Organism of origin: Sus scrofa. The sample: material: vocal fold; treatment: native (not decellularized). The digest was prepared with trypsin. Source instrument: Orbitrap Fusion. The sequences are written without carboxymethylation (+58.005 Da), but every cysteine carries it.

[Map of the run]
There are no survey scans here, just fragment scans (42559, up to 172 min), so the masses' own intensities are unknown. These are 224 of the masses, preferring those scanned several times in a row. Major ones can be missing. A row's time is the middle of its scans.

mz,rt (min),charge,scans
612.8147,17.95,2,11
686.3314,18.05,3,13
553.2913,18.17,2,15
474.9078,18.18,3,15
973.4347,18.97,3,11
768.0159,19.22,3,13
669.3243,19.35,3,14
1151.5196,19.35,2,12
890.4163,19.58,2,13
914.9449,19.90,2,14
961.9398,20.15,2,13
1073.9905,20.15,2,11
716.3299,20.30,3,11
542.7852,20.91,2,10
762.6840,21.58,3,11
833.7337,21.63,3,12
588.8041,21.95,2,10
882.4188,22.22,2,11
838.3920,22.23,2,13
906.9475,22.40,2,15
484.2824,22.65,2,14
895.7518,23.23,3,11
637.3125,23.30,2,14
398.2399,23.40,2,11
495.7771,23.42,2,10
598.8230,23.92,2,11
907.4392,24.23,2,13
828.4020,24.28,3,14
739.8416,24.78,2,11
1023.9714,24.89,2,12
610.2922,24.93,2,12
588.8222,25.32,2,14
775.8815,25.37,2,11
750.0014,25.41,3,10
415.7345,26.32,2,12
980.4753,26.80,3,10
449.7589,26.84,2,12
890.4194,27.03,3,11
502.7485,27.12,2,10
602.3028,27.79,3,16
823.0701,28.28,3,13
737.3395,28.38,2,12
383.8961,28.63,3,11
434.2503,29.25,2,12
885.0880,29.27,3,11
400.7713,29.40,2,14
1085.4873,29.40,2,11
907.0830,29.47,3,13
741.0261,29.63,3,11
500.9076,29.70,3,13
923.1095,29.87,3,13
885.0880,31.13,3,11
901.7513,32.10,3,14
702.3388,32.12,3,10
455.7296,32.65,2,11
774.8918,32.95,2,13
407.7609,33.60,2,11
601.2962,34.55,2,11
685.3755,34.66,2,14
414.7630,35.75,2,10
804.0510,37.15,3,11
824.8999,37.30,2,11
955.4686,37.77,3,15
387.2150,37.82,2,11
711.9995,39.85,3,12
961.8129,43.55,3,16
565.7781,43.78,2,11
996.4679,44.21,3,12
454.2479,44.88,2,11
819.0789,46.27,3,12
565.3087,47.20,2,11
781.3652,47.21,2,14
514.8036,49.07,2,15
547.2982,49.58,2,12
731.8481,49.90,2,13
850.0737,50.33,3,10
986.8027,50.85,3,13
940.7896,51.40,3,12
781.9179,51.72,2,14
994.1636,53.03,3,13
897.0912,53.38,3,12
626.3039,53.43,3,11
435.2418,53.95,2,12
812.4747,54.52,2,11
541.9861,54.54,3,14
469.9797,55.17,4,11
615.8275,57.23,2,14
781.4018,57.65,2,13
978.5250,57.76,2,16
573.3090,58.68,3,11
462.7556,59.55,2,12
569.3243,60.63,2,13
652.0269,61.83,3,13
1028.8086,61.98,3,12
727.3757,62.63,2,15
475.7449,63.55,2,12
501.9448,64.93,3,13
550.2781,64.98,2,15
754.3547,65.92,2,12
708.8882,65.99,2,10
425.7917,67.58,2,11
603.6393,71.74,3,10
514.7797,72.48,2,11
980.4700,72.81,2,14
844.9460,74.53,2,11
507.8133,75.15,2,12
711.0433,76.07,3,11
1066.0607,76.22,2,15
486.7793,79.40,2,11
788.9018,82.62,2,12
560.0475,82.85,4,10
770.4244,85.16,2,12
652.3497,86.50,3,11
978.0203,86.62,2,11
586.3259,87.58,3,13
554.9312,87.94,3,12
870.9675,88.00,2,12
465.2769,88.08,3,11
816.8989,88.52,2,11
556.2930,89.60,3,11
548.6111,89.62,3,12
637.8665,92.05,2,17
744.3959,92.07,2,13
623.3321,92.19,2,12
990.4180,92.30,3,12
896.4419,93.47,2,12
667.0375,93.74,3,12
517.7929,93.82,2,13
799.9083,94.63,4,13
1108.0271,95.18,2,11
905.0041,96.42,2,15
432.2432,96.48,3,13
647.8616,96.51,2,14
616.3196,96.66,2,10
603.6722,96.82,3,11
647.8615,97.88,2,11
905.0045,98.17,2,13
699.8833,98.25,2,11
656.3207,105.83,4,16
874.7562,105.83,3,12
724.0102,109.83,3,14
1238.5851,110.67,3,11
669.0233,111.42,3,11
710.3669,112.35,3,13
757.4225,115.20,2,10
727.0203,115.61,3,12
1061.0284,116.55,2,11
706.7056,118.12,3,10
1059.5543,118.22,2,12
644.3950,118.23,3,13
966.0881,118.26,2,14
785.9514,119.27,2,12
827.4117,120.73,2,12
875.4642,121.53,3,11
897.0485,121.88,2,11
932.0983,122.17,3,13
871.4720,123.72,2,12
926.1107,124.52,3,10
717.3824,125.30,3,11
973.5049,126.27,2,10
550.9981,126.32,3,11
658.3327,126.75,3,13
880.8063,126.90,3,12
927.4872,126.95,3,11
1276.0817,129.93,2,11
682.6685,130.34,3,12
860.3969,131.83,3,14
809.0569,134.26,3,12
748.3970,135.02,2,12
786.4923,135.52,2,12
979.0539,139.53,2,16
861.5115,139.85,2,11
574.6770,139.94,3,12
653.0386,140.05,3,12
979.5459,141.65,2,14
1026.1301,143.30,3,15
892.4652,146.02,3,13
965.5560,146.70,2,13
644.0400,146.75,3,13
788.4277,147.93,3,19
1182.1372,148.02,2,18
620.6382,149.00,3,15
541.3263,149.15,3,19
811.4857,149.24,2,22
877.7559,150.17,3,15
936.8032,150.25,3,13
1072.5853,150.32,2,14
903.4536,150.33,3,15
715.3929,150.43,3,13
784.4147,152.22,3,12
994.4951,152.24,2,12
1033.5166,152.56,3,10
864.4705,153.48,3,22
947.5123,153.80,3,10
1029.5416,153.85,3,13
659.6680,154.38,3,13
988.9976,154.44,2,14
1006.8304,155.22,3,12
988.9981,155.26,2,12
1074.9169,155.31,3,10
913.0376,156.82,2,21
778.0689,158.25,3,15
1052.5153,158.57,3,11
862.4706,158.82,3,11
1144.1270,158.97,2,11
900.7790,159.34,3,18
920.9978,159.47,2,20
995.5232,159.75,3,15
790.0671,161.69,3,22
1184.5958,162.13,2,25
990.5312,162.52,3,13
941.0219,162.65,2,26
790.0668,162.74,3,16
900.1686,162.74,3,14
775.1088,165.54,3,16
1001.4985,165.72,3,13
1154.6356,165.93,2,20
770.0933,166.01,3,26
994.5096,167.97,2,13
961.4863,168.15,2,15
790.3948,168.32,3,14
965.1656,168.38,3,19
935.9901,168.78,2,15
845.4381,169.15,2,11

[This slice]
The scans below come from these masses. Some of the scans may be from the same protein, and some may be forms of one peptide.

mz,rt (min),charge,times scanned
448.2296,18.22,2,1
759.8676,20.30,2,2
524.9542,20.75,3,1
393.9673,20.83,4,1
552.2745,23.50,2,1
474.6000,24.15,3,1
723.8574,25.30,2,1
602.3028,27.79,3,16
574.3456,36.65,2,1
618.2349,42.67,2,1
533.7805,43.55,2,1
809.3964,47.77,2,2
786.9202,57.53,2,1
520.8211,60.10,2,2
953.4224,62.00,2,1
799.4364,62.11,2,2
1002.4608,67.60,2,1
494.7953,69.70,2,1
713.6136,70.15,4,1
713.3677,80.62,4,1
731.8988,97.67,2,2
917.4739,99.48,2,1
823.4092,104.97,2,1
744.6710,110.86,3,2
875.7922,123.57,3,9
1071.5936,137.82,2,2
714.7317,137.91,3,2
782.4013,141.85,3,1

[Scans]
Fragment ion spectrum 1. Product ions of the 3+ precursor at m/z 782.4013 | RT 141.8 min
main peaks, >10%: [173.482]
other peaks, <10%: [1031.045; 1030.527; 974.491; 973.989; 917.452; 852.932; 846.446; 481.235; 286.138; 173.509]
Peak labels: y7 (846.446) | y14++ (852.932) | y15++ +E (917.452) | y16++ +L (973.989) | y17++ +L (1030.527) | b3 +N[Deamidated]GL (286.138) | y16++ iso1 (974.491)
Proposed peptide: N[Deamidated]GLLLEELEEMKVALEQTER (90%)
Source protein: Myosin-13 (MYH13, A0A8D1LN01)

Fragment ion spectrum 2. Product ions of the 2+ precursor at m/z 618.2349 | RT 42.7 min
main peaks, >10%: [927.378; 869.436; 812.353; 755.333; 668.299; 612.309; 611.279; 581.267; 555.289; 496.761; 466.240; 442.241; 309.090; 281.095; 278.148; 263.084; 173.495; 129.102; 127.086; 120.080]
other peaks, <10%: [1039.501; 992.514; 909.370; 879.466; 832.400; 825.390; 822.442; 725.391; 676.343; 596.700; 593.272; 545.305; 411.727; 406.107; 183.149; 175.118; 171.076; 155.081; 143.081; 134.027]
Peak labels: y1 +R (175.118) | y4 +GFS (466.240) | y5 +D (581.267) | y6 +S (668.299) | y7 +S (755.333) | y8 +G (812.353) | y9 +D (927.378) | b2 +CF (309.090) | y9-H2O (909.370) | b3-H2O (406.107) | a1 (134.027) | a2 (281.095) | F immonium (120.080)
Proposed peptide: CFDGSSDGFSR (99%)
Source protein: Cartilage intermediate layer protein 2 (CILP2, A0A8D1AJD5)

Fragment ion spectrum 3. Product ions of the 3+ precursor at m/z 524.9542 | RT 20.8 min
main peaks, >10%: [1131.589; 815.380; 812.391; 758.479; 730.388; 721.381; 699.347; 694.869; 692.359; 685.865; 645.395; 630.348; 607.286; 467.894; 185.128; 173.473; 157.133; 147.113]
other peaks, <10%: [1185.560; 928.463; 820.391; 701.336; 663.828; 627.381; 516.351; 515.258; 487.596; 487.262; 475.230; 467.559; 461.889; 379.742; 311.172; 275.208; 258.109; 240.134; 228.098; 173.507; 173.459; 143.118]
Peak labels: y1 +K (147.113) | y2 +K (275.208) | y4 +QL (516.351) | y5 +E (645.395) | y6 +I (758.479) | y6++ (379.742) | y9 +DEE (1131.589) | y10++ +K (630.348) | y11++ +E (694.869) | y12++ +A (730.388) | y12+++ (487.262) | b2 +IA (185.128) | b7 (815.380) | b8 +I (928.463) | b10 +EQ (1185.560) | y5-H2O (627.381) | y11-H2O++ (685.865) | y12-H2O++ (721.381) | a2 (157.133) | int EQ (258.109) | y12+++ iso1 (487.596)
Proposed peptide: IAEKDEEIEQLKK (99%)
Source protein: Myosin-13 (MYH13, A0A8D1LN01)

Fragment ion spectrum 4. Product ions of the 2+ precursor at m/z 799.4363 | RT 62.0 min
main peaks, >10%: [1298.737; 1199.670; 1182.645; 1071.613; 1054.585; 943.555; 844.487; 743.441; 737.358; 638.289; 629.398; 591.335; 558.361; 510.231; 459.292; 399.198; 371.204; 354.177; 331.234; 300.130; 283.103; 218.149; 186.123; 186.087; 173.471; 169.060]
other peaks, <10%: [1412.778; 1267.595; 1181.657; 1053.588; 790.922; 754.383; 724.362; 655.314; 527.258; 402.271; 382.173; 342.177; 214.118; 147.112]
Peak labels: y1 +K (147.112) | y2 +A (218.149) | y3 +L (331.234) | y4 +A (402.271) | y5 +G (459.292) | y6 +V (558.361) | y7 +A (629.398) | y8 +N (743.441) | y9 +T (844.487) | y10 +V (943.555) | y11 +Q (1071.613) | y12 +Q (1199.670) | y13 +V (1298.737) | y14 +N (1412.778) | b2 +GQ (186.087) | b3 +N (300.130) | b4 +V (399.198) | b5 +Q (527.258) | b6 +Q (655.314) | b7 +V (754.383) | y11-NH3 (1054.585) | y12-H2O (1181.657) | y12-NH3 (1182.645) | y12-H2O++ (591.335) | b2-NH3 (169.060) | b3-NH3 (283.103) | b4-NH3 (382.173) | b5-NH3 (510.231) | b6-NH3 (638.289) | b7-NH3 (737.358) | a4 (371.204) | p-NH3++ (790.922) | int NV-CO (186.123) | int NV (214.118) | int QNV (342.177)
Proposed peptide: GQNVQQVTNAVGALAK (99%)
Source protein: Myosin-13 (MYH13, A0A8D1LN01)

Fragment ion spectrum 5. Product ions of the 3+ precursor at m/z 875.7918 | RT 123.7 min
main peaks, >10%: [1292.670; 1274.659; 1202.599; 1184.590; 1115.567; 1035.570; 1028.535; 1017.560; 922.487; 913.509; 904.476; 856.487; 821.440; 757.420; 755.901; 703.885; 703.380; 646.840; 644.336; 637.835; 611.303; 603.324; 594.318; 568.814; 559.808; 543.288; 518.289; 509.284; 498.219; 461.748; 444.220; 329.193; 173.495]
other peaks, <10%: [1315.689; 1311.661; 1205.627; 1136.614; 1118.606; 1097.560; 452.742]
Peak labels: none
Proposed peptide: unassigned

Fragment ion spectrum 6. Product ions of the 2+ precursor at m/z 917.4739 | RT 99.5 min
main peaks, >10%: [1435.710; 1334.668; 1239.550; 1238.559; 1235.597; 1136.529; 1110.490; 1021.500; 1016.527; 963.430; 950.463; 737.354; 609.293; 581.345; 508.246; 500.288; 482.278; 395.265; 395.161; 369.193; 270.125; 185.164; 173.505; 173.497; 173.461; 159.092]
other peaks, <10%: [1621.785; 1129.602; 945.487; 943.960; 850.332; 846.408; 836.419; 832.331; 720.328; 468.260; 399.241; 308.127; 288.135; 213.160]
Peak labels: y2 +CK (308.127) | y3 +S (395.161) | y4 +L (508.246) | y5 +T (609.293) | y6 +Q (737.354) | y7 +V (836.419) | y8 +N (950.463) | y9 +A (1021.500) | y10 +D (1136.529) | y11 +V (1235.597) | y12 +V (1334.668) | y13 +T (1435.710) | y14 +W (1621.785) | b2 +LV (213.160) | b3 +W (399.241) | b4 +T (500.288) | y6-NH3 (720.328) | b4-H2O (482.278) | b5-H2O (581.345) | a2 (185.164) | int WT-H2O (270.125) | int WT (288.135) | W immonium (159.092)
Proposed peptide: LVWTVVDANVQTLSCK (99%)
Source protein: Titin (A0A480SN35)

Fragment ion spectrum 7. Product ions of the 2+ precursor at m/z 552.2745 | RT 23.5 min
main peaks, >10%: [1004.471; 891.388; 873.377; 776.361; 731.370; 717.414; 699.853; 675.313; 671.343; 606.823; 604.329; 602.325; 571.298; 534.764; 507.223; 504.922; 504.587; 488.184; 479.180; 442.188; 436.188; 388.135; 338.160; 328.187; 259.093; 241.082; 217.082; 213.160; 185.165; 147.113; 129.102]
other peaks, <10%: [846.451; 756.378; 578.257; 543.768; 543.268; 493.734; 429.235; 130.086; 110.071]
Peak labels: y1 +K (147.113) | y3 +CQ (436.188) | y4 +A (507.223) | y5 +A (578.257) | y6 +P (675.313) | y6++ (338.160) | y7 +T (776.361) | y8 +D (891.388) | y9 +L (1004.471) | b2 +VL (213.160) | b3 +D (328.187) | b4 +T (429.235) | y1-H2O (129.102) | y1-NH3 (130.086) | y8-H2O (873.377) | y9-H2O++ (493.734) | a2 (185.165) | p-H2O++ (543.268) | int DT (217.082) | p-H2O++ iso1 (543.768)
Proposed peptide: VLDTPAACQK (99%)
Source protein: Titin (A0A480SN35)

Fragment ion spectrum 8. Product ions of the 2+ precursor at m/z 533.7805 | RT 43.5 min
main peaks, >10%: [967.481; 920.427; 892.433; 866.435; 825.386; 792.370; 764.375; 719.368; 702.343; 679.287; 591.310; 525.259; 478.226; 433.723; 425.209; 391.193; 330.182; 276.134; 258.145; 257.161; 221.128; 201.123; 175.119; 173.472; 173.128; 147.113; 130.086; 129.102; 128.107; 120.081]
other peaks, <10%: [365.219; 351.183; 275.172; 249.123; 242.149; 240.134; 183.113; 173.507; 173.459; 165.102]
Peak labels: y1 +R (175.119) | y3 +SE (391.193) | y4 +S (478.226) | y5 +L (591.310) | y6 +Q (719.368) | y7 +F (866.435) | y7++ (433.723) | y8 +T (967.481) | b2 +VT (201.123) | b8 (892.433) | y6-NH3 (702.343) | y6-H2O++ (351.183) | y7-NH3++ (425.209) | b2-H2O (183.113) | b3-H2O (330.182) | a2 (173.128) | int TF-CO (221.128) | int QL (242.149) | int TF (249.123) | int FQ (276.134) | F immonium (120.081)
Proposed peptide: VTFQLSSER (99%)
Source protein: Myosin-13 (MYH13, A0A8D1LN01)

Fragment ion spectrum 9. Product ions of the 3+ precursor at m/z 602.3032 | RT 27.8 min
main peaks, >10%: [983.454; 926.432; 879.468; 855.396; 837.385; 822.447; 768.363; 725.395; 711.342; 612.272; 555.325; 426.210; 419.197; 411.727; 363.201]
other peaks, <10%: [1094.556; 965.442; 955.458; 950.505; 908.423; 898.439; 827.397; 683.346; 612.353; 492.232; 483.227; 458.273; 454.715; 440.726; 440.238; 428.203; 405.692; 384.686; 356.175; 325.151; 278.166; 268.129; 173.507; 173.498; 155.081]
Peak labels: y7 (837.385) | y7++ (419.197) | y8 +A (908.423) | y8++ (454.715) | y9 +G (965.442) | y9++ (483.227)
Proposed peptide: QLLQEEVGAVGM[Oxidation]EVMR (35%); or QLLQEEVGAVGMEVM[Oxidation]R (25%); or something unlisted (40%)
Source protein: Probable D-lactate dehydrogenase, mitochondrial (A0A481CI88), if the peptide is right

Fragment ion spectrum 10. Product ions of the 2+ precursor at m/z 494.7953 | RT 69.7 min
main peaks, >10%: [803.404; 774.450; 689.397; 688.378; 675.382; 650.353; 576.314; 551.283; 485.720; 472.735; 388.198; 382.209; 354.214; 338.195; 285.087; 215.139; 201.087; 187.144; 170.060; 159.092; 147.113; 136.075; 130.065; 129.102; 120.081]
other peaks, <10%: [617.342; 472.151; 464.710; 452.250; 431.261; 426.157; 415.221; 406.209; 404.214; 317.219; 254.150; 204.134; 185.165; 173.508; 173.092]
Peak labels: y1 +K (147.113) | y6 (675.382) | y6++ (338.195) | y7 +V (774.450) | b2 +TI (215.139) | y1-H2O (129.102) | a2 (187.144) | int VPG (254.150) | int PGNI (382.209) | F immonium (120.081)
Proposed peptide: TIVPGNIFK (90%)
Source protein: Titin (A0A480SN35)

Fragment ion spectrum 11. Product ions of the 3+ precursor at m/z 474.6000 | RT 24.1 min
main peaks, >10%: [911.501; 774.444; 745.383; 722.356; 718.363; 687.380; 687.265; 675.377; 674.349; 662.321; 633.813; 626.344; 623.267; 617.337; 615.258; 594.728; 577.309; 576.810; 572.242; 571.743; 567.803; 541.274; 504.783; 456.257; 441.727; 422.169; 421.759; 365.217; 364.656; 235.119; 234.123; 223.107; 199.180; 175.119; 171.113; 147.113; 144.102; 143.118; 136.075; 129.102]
Peak labels: y1 +R (175.119) | y7 (675.377) | y8 +V (774.444) | y9 +H (911.501) | y9++ (456.257) | y10++ +P (504.783) | y12++ +GS (576.810) | y13++ +V (626.344) | b2 +AV (171.113) | y12-H2O++ (567.803) | y13-H2O++ (617.337) | a2 (143.118) | y12++ iso1 (577.309)
Proposed peptide: AVVGSPHVSTAAAVR (99%)
Source protein: Probable D-lactate dehydrogenase, mitochondrial (A0A481CI88)

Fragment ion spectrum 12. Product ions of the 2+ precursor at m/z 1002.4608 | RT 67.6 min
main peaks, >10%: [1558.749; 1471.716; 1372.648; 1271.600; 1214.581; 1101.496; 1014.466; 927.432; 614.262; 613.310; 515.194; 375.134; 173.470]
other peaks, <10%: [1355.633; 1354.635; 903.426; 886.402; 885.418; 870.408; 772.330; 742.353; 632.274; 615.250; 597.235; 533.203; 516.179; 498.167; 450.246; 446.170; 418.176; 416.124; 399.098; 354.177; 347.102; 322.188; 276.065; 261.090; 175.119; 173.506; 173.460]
Peak labels: y1 +R (175.119) | y2 +F (322.188) | y3 +Q (450.246) | y4 +Y (613.310) | y5 +E (742.353) | y6 +Q (870.408) | y7 +G (927.432) | y8 +S (1014.466) | y9 +S (1101.496) | y10 +L (1214.581) | y11 +G (1271.600) | y12 +T (1372.648) | y13 +V (1471.716) | y14 +S (1558.749) | b2 +VC (261.090) | b3 +N (375.134) | b4 +A (446.170) | b5 +S (533.203) | b6 +V (632.274) | b9 +TGL (903.426) | y12-H2O (1354.635) | y12-NH3 (1355.633) | b5-H2O (515.194) | b5-NH3 (516.179) | b6-H2O (614.262) | b6-NH3 (615.250) | b8-H2O (772.330) | b9-H2O (885.418) | b9-NH3 (886.402) | a4 (418.176) | int CN (276.065) | int CNA (347.102)
Proposed peptide: VCNASVTGLSSGQEYQFR (99%)
Source protein: Titin (A0A480SN35)

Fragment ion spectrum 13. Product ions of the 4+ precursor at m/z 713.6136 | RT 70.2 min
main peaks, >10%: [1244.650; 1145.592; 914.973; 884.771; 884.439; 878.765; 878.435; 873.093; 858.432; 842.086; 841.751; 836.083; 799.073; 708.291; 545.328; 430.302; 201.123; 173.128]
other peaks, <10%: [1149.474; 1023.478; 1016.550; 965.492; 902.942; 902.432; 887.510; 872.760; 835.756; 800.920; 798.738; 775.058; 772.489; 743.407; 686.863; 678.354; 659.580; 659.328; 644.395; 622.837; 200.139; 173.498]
Peak labels: y4 (430.302) | y5 +N[Deamidated] (545.328) | y6 +V (644.395) | y7 +K (772.489) | y8 +D (887.510) | y9 +E (1016.550) | y10 +E (1145.592) | y11 +V (1244.650) | y11++ (622.837) | y12++ +Q (686.863) | y13++ +L (743.407) | y14++ +D (800.920) | y15++ +D (858.432) | y16++ +L (914.973) | y17++ +T (965.492) | y20+++ +HQQ (775.058) | y21+++ +A (798.738) | y22+++ +E (841.751) | y23+++ +Q (884.439) | b2 +SL (201.123) | b9 (1023.478) | b24+++ (902.432) | y12-NH3++ (678.354) | a2 (173.128) | y21+++ iso1 (799.073) | y22+++ iso1 (842.086) | y23+++ iso1 (884.771)
Proposed peptide: SLQEAHQQTLDDLQVEEDKVN[Deamidated]GLIK (98%)
Source protein: Myosin-13 (MYH13, A0A8D1LN01)

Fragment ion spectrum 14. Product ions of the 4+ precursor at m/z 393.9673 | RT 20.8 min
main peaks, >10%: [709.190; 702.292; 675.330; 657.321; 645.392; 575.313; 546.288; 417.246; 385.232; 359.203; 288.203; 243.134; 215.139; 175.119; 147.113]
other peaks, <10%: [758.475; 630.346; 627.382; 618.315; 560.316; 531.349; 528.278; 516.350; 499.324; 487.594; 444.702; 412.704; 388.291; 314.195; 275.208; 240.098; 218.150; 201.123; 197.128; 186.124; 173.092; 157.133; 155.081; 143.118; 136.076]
Same neutral mass as scan 3, in a different charge state and at about the same time. Recurring here: scan 3's y1, y2, y4, y5, y6 and y10++.
Peak labels: y1 +K (147.113) | y2 +K (275.208) | y3 +L (388.291) | y4 +Q (516.350) | y5 +E (645.392) | y6 +I (758.475) | y10++ (630.346) | y4-NH3 (499.324) | y5-H2O (627.382) | y5-H2O++ (314.195) | a2 (157.133)
Proposed peptide: IAEKDEEIEQLKK (90%)
Source protein: Myosin-13 (MYH13, A0A8D1LN01)

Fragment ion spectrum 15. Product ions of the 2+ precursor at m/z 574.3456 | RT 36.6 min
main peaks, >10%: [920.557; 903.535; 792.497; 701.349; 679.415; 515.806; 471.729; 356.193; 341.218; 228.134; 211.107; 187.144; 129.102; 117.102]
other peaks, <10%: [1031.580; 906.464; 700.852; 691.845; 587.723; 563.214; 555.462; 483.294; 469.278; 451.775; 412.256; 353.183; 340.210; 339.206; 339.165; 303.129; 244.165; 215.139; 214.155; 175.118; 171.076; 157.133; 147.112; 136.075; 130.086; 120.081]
Peak labels: y1 +K (147.112) | y2 +P (244.165) | y3 +P (341.218) | y4 +A (412.256) | y5 +A (483.294) | y7 +PV (679.415) | y7++ (340.210) | y8 +L (792.497) | y9 +Q (920.557) | b2 +VQ (228.134) | b3 +Q (356.193) | b4 +L (469.278) | y1-H2O (129.102) | y1-NH3 (130.086) | y9-NH3 (903.535) | y10-NH3 (1031.580) | b2-NH3 (211.107) | b3-NH3 (339.165) | int QLP (339.206)
Proposed peptide: VQQLPVAAPPK (99%)
Source protein: Titin (A0A480SN35)

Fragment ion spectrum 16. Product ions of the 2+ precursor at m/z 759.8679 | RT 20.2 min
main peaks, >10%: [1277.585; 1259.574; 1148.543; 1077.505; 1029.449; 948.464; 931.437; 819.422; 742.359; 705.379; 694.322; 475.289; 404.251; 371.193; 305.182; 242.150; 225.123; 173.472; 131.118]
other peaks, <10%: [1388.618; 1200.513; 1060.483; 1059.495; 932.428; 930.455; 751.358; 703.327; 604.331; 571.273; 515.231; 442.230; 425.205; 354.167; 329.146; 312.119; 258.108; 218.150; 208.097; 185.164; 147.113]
Peak labels: y1 +K (147.113) | y2 +A (218.150) | y3 +S (305.182) | y4 +V (404.251) | y5 +A (475.289) | y6 +E (604.331) | y7 +T (705.379) | y8 +N (819.422) | y9 +E (948.464) | y10 +E (1077.505) | y11 +A (1148.543) | y12 +E (1277.585) | y13++ +Q (703.327) | b2 +LQ (242.150) | b3 +E (371.193) | b4 +A (442.230) | b5 +E (571.273) | y9-H2O (930.455) | y9-NH3 (931.437) | y10-H2O (1059.495) | y10-NH3 (1060.483) | y12-H2O (1259.574) | y13-NH3 (1388.618) | y13-H2O++ (694.322) | b2-NH3 (225.123) | b3-NH3 (354.167) | b4-NH3 (425.205) | p-NH3++ (751.358) | int QE (258.108) | int QEA (329.146)
Proposed peptide: LQEAEENTEAVSAK (99%)
Source protein: Myosin-13 (MYH13, A0A8D1LN01)

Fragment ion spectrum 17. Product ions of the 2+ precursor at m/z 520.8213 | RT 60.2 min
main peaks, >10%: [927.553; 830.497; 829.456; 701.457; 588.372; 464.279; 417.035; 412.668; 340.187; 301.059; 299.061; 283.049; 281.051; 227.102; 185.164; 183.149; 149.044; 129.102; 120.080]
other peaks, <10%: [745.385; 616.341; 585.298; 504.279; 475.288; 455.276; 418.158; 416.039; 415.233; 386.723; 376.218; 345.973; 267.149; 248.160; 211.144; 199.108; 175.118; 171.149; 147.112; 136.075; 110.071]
Peak labels: y1 +K (147.112) | y2 +T (248.160) | y3 +Q (376.218) | y4 +V (475.288) | y5 +L (588.372) | y6 +I (701.457) | y7 +E (830.497) | y8 +P (927.553) | y8++ (464.279) | b2 +LP (211.144) | b3 +E (340.187) | y1-H2O (129.102) | y8-H2O++ (455.276) | a2 (183.149) | int PE-CO (199.108) | int PE (227.102)
Proposed peptide: LPEILVQTK (99%)
Source protein: Probable D-lactate dehydrogenase, mitochondrial (A0A481CI88)

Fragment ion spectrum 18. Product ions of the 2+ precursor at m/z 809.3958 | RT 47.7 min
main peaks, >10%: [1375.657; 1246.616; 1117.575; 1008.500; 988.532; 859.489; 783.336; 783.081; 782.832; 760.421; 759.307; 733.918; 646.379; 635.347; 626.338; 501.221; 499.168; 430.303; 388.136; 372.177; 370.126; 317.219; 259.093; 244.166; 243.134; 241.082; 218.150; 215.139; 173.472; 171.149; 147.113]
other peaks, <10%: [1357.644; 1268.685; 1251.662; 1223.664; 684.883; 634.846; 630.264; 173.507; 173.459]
Peak labels: y1 +K (147.113) | y2 +A (218.150) | y3 +V (317.219) | y4 +L (430.303) | y6 +SE (646.379) | y7 +N (760.421) | y8 +V (859.489) | y9 +E (988.532) | y10 +E (1117.575) | y11 +E (1246.616) | y12 +E (1375.657) | b2 +LE (243.134) | b3 +E (372.177) | b4 +E (501.221) | b5 +E (630.264) | b6 +E (759.307) | y12-H2O (1357.644) | a2 (215.139) | int EE-H2O (241.082) | int EE (259.093) | int EEE-H2O (370.126) | int EEE (388.136)
Proposed peptide: LEEEEEVNSELVAK (99%)
Source protein: Myosin-13 (MYH13, A0A8D1LN01)

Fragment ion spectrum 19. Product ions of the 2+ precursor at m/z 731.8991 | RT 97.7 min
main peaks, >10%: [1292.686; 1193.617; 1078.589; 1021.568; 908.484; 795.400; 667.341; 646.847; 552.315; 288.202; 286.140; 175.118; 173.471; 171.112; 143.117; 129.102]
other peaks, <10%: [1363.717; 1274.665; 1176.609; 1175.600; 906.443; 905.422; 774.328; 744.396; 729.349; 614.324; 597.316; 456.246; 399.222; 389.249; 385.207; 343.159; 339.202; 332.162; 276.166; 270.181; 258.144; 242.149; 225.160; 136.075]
Peak labels: y1 +R (175.118) | y2 +T (276.166) | y3 +L (389.249) | y4 +Y (552.315) | y5 +D (667.341) | y6 +Q (795.400) | y7 +L (908.484) | y8 +L (1021.568) | y9 +G (1078.589) | y10 +N[Deamidated] (1193.617) | y10++ (597.316) | y11 +V (1292.686) | y11++ (646.847) | y12 +A (1363.717) | b2 +VA (171.112) | b3 +V (270.181) | b4 +N[Deamidated] (385.207) | y10-H2O (1175.600) | y11-H2O (1274.665) | a2 (143.117) | int LQ (242.149) | int AVN[Deamidated] (286.140) | int AVN[Deamidated]G (343.159) | int N[Deamidated]GLL (399.222) | Y immonium (136.075) | y10-H2O iso1 (1176.609)
Proposed peptide: VAVN[Deamidated]GLLQDYLTR (99%)
Source protein: Cartilage intermediate layer protein 2 (CILP2, A0A8D1AJD5)

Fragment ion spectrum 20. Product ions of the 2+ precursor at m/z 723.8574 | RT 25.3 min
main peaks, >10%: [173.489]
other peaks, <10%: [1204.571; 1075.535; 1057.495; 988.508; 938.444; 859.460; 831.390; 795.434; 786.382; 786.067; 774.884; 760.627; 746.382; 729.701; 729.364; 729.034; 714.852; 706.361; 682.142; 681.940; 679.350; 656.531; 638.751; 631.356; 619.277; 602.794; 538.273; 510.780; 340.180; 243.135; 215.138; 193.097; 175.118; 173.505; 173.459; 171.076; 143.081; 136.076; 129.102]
Peak labels: y1 +R (175.118) | y5 (631.356) | y6 +D (746.382) | y7 +L (859.460) | y8 +E (988.508) | y9 +S (1075.535) | y9++ (538.273) | y10 +E (1204.571) | y10++ (602.794) | b2 +EL (243.135) | y6-NH3 (729.364) | a2 (215.138) | p-H2O++ (714.852)
Proposed peptide: ELESELDAEQKR (99%)
Source protein: Myosin-13 (MYH13, A0A8D1LN01)

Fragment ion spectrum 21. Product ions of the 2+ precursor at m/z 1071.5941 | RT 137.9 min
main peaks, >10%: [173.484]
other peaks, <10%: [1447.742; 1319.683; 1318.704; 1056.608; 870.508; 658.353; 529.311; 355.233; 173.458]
Peak labels: y5 (529.311) | y6 +E (658.353) | y8 +LV (870.508) | y10 +SV (1056.608) | y12 +DF (1318.704) | y13 +E (1447.742) | b3 +ILQ (355.233)
Proposed peptide: ILQLNLEDFSVLVEPGVTR (90%)
Source protein: Probable D-lactate dehydrogenase, mitochondrial (A0A481CI88)

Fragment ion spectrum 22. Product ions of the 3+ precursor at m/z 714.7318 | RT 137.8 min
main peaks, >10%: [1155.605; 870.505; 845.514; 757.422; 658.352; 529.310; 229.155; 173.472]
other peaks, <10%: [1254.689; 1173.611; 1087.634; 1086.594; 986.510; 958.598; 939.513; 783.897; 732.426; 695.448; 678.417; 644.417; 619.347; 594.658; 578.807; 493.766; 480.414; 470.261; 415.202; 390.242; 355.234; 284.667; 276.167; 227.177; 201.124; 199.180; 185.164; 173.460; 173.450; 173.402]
The same neutral mass as scan 21, in a different charge state and at about the same time. The peaks in common include scan 21's b3, y5, y6 and y8.
Peak labels: y2 +TR (276.167) | y5 +PGV (529.310) | y6 +E (658.352) | y7 +V (757.422) | y8 +L (870.505) | b2 +IL (227.177) | b3 +Q (355.234) | b6 +LNL (695.448) | b8 +ED (939.513) | b9 +F (1086.594) | b10 +S (1173.611) | b6-NH3 (678.417) | b10-H2O (1155.605) | a2 (199.180) | int VT (201.124) | int LNLE (470.261)
Proposed peptide: ILQLNLEDFSVLVEPGVTR (99%)
Source protein: Probable D-lactate dehydrogenase, mitochondrial (A0A481CI88)

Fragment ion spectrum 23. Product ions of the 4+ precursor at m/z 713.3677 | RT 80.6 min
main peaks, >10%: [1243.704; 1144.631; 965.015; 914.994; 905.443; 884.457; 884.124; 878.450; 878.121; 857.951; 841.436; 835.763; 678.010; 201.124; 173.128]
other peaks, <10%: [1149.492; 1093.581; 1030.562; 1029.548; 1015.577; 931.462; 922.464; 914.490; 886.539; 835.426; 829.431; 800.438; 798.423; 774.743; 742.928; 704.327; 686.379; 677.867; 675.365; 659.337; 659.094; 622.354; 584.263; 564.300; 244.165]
Relative to scan 13, the neutral mass is about 0.98 Da lighter. Shared peaks include that scan's b2. Moved by the same mass, divided by the ion's charge: that scan's y8 to 886.539, y9 to 1015.577, y10 to 1144.631, y11++ to 622.354, y12++ to 686.379.
Peak labels: y8 (886.539) | y9 +E (1015.577) | y10 +E (1144.631) | y11 +V (1243.704) | y11++ (622.354) | y12++ +Q (686.379) | y13++ +L (742.928) | y14++ +D (800.438) | y15++ +D (857.951) | y16++ +L (914.490) | y17++ +T (965.015) | y20+++ +HQQ (774.743) | y21+++ +A (798.423) | y22+++ +E (841.436) | y23+++ +Q (884.124) | b2 +SL (201.124) | y10-NH3++ (564.300) | y12-NH3++ (677.867) | a2 (173.128) | y23+++ iso1 (884.457) | y16++ iso1 (914.994)
Proposed peptide: SLQEAHQQTLDDLQVEEDKVNGLIK (99%)
Source protein: Myosin-13 (MYH13, A0A8D1LN01)

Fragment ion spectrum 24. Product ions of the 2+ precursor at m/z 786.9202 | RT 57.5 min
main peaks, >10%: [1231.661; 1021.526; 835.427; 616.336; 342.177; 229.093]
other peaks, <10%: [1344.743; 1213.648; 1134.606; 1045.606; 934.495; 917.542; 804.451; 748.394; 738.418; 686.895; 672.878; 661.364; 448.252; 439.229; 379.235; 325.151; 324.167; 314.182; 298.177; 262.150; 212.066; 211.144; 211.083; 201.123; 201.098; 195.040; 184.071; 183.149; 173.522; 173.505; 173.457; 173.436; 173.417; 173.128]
Peak labels: y2 +SR (262.150) | y4 +SV (448.252) | y6 +NV (661.364) | y7 +S (748.394) | y8 +S (835.427) | y9 +V (934.495) | y10 +S (1021.526) | y11 +I (1134.606) | y12 +P (1231.661) | y12++ (616.336) | y13 +L (1344.743) | y13++ (672.878) | b2 +NN (229.093) | b3 +L (342.177) | b4 +P (439.229) | b7 +ISV (738.418) | y12-H2O (1213.648) | b2-H2O (211.083) | b2-NH3 (212.066) | b3-H2O (324.167) | b3-NH3 (325.151) | a2 (201.098) | a3 (314.182) | int IS-CO (173.128) | int LP-CO (183.149) | int IS (201.123) | int LP (211.144) | int PIS (298.177)
Proposed peptide: NNLPISVSSNVSVSR (99%)
Source protein: Titin (A0A480SN35)

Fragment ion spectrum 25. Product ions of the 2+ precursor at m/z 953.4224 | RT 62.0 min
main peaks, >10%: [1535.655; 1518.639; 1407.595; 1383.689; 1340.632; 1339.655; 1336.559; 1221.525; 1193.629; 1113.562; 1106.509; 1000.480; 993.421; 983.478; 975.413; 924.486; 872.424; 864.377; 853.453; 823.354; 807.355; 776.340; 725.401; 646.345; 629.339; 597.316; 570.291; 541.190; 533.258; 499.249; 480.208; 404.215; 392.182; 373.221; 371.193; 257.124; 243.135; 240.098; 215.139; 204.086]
Peak labels: y3 +QEK (404.215) | y4 +E (533.258) | y5 +L (646.345) | y6 +C (807.355) | y7 +G (864.377) | y8 +E (993.421) | y9 +L (1106.509) | y10 +D (1221.525) | y11 +D (1336.559) | y12 +A (1407.595) | y13 +Q (1535.655) | b2 +LE (243.135) | b3 +Q (371.193) | b4 +Q (499.249) | b5 +A (570.291) | y8-H2O (975.413) | y13-NH3 (1518.639) | y14-H2O++ (823.354) | a2 (215.139) | int QQ (257.124)
Proposed peptide: LEQQADDLEGCLEQEK (99%)
Source protein: Myosin-13 (MYH13, A0A8D1LN01)
Likely interfering peptide: EVYMGNVLQGGEGQAPTR, charge 2, m/z 953.46; its peaks: y3 (373.221) | b3 (392.182) | y6 (629.339) | y9 (872.424) | y10 (1000.480) | y11 (1113.562)

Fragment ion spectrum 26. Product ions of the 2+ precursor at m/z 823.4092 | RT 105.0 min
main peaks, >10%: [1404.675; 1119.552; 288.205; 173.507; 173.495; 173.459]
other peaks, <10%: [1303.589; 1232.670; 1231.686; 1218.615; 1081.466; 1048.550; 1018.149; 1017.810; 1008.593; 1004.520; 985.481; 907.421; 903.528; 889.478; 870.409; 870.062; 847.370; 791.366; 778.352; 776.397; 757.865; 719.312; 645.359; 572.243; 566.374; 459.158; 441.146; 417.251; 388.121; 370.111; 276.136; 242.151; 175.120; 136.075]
Peak labels: y1 +R (175.120) | y3 +LE (417.251) | y5 +LD (645.359) | y6 +M (776.397) | y7 +L (889.478) | y8 +D (1004.520) | y9 +D (1119.552) | y10 +V (1218.615) | y12 +GE (1404.675) | b2 +LQ (242.151) | b8 (870.409) | y13-H2O++ (757.865)
Proposed peptide: LQGEVDDLMLDLER (99%)
Source protein: Myosin-13 (MYH13, A0A8D1LN01)

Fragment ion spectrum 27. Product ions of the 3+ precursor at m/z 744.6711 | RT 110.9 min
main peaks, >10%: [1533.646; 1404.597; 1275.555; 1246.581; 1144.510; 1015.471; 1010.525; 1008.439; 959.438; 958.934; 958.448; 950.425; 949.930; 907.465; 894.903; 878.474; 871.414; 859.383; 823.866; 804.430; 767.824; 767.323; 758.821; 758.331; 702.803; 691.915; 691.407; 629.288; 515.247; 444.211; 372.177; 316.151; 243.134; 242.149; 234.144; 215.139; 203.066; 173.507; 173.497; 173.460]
Peak labels: y2 +SK (234.144) | y5 +HEE (629.288) | y6 +E (758.331) | y7 +L (871.414) | y8 +S (958.448) | y9 +G (1015.471) | y10 +E (1144.510) | y11 +M (1275.555) | y12 +E (1404.597) | y12++ (702.803) | y13 +E (1533.646) | y13++ (767.323) | y14++ +L (823.866) | y15++ +A (859.383) | y16++ +A (894.903) | y17++ +Q (958.934) | b2 +SD (203.066) | b3 +L (316.151) | b4 +Q (444.211) | b5 +A (515.247) | y17-H2O++ (949.930) | y17-NH3++ (950.425) | int LE-CO (215.139) | int LQ (242.149) | int LE (243.134) | int LEE (372.177) | y13++ iso1 (767.824) | y17++ iso1 (959.438)
Proposed peptide: SDLQAALEEMEGSLEHEESK (99%)
Source protein: Myosin-13 (MYH13, A0A8D1LN01)

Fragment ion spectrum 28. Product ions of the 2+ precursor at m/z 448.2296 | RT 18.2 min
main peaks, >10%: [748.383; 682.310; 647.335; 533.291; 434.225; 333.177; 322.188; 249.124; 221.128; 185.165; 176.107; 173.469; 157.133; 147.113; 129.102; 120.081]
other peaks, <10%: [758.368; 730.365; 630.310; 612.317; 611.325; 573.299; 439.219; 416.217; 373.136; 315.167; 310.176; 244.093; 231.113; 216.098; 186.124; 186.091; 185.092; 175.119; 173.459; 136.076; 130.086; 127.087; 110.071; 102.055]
Peak labels: y1 +K (147.113) | y3 +GE (333.177) | y4 +T (434.225) | y5 +V (533.291) | y6 +N (647.335) | y7 +T (748.383) | b2 +FT (249.124) | y1-H2O (129.102) | y1-NH3 (130.086) | y3-H2O (315.167) | y4-H2O (416.217) | y6-NH3 (630.310) | y7-H2O (730.365) | b2-H2O (231.113) | a2 (221.128) | p-H2O++ (439.219) | int TN (216.098) | E immonium (102.055) | F immonium (120.081)
Proposed peptide: FTNVTGEK (99%)
Source protein: Titin (A0A480SN35)

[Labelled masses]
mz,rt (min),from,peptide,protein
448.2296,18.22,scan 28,FTNVTGEK,Titin (A0A480SN35)
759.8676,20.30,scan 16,LQEAEENTEAVSAK,MYH13
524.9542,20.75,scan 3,IAEKDEEIEQLKK,MYH13
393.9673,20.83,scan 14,IAEKDEEIEQLKK,MYH13
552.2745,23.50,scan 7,VLDTPAACQK,Titin (A0A480SN35)
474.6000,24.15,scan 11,AVVGSPHVSTAAAVR,"Probable D-lactate dehydrogenase, mitochondrial (A0A481CI88)"
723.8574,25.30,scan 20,ELESELDAEQKR,MYH13
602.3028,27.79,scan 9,QLLQEEVGAVGM[Oxidation]EVMR (only a guess),"Probable D-lactate dehydrogenase, mitochondrial (A0A481CI88), if the peptide is right"
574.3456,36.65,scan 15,VQQLPVAAPPK,Titin (A0A480SN35)
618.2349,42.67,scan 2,CFDGSSDGFSR,CILP2
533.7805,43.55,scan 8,VTFQLSSER,MYH13
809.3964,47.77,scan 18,LEEEEEVNSELVAK,MYH13
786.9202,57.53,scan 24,NNLPISVSSNVSVSR,Titin (A0A480SN35)
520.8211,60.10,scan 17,LPEILVQTK,"Probable D-lactate dehydrogenase, mitochondrial (A0A481CI88)"
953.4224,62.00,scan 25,LEQQADDLEGCLEQEK,MYH13
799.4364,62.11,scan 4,GQNVQQVTNAVGALAK,MYH13
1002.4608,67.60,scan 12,VCNASVTGLSSGQEYQFR,Titin (A0A480SN35)
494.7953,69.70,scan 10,TIVPGNIFK,Titin (A0A480SN35)
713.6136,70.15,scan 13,SLQEAHQQTLDDLQVEEDKVN[Deamidated]GLIK,MYH13
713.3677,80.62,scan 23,SLQEAHQQTLDDLQVEEDKVNGLIK,MYH13
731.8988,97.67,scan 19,VAVN[Deamidated]GLLQDYLTR,CILP2
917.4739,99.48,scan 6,LVWTVVDANVQTLSCK,Titin (A0A480SN35)
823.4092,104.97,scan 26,LQGEVDDLMLDLER,MYH13
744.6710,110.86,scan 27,SDLQAALEEMEGSLEHEESK,MYH13
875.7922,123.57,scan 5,unknown,-
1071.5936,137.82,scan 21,ILQLNLEDFSVLVEPGVTR,"Probable D-lactate dehydrogenase, mitochondrial (A0A481CI88)"
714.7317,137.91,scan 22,ILQLNLEDFSVLVEPGVTR,"Probable D-lactate dehydrogenase, mitochondrial (A0A481CI88)"
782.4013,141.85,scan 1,N[Deamidated]GLLLEELEEMKVALEQTER,MYH13

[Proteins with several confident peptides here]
- Scans 1, 3, 4, 8, 13, 14, 16, 18, 20, 23, 25, 26 and 27: 11 peptides of Myosin-13 (MYH13, A0A8D1LN01). These scans cover residues 275-283, 416-431, 930-943, 1002-1026, 1031-1046, 1401-1414, 1425-1438, 1542-1561, 1580-1592, 1682-1701 and 1825-1836 of its 1938 residues.
- Scans 2 and 19: 2 peptides of Cartilage intermediate layer protein 2 (CILP2, A0A8D1AJD5). These scans cover residues 1028-1040 and 1087-1097 of its 1163 residues.
- Scans 6, 7, 10, 12, 15, 24 and 28: 7 peptides of Titin (A0A480SN35). These scans cover residues 16086-16094, 17457-17472, 19042-19059, 22137-22146, 22836-22843, 27486-27496 and 27960-27974 of its 28113 residues.
- Scans 11, 17, 21 and 22: 3 peptides of Probable D-lactate dehydrogenase, mitochondrial (A0A481CI88). These scans cover residues 45-59, 130-148 and 383-391 of its 492 residues. Scan 9 may belong here too.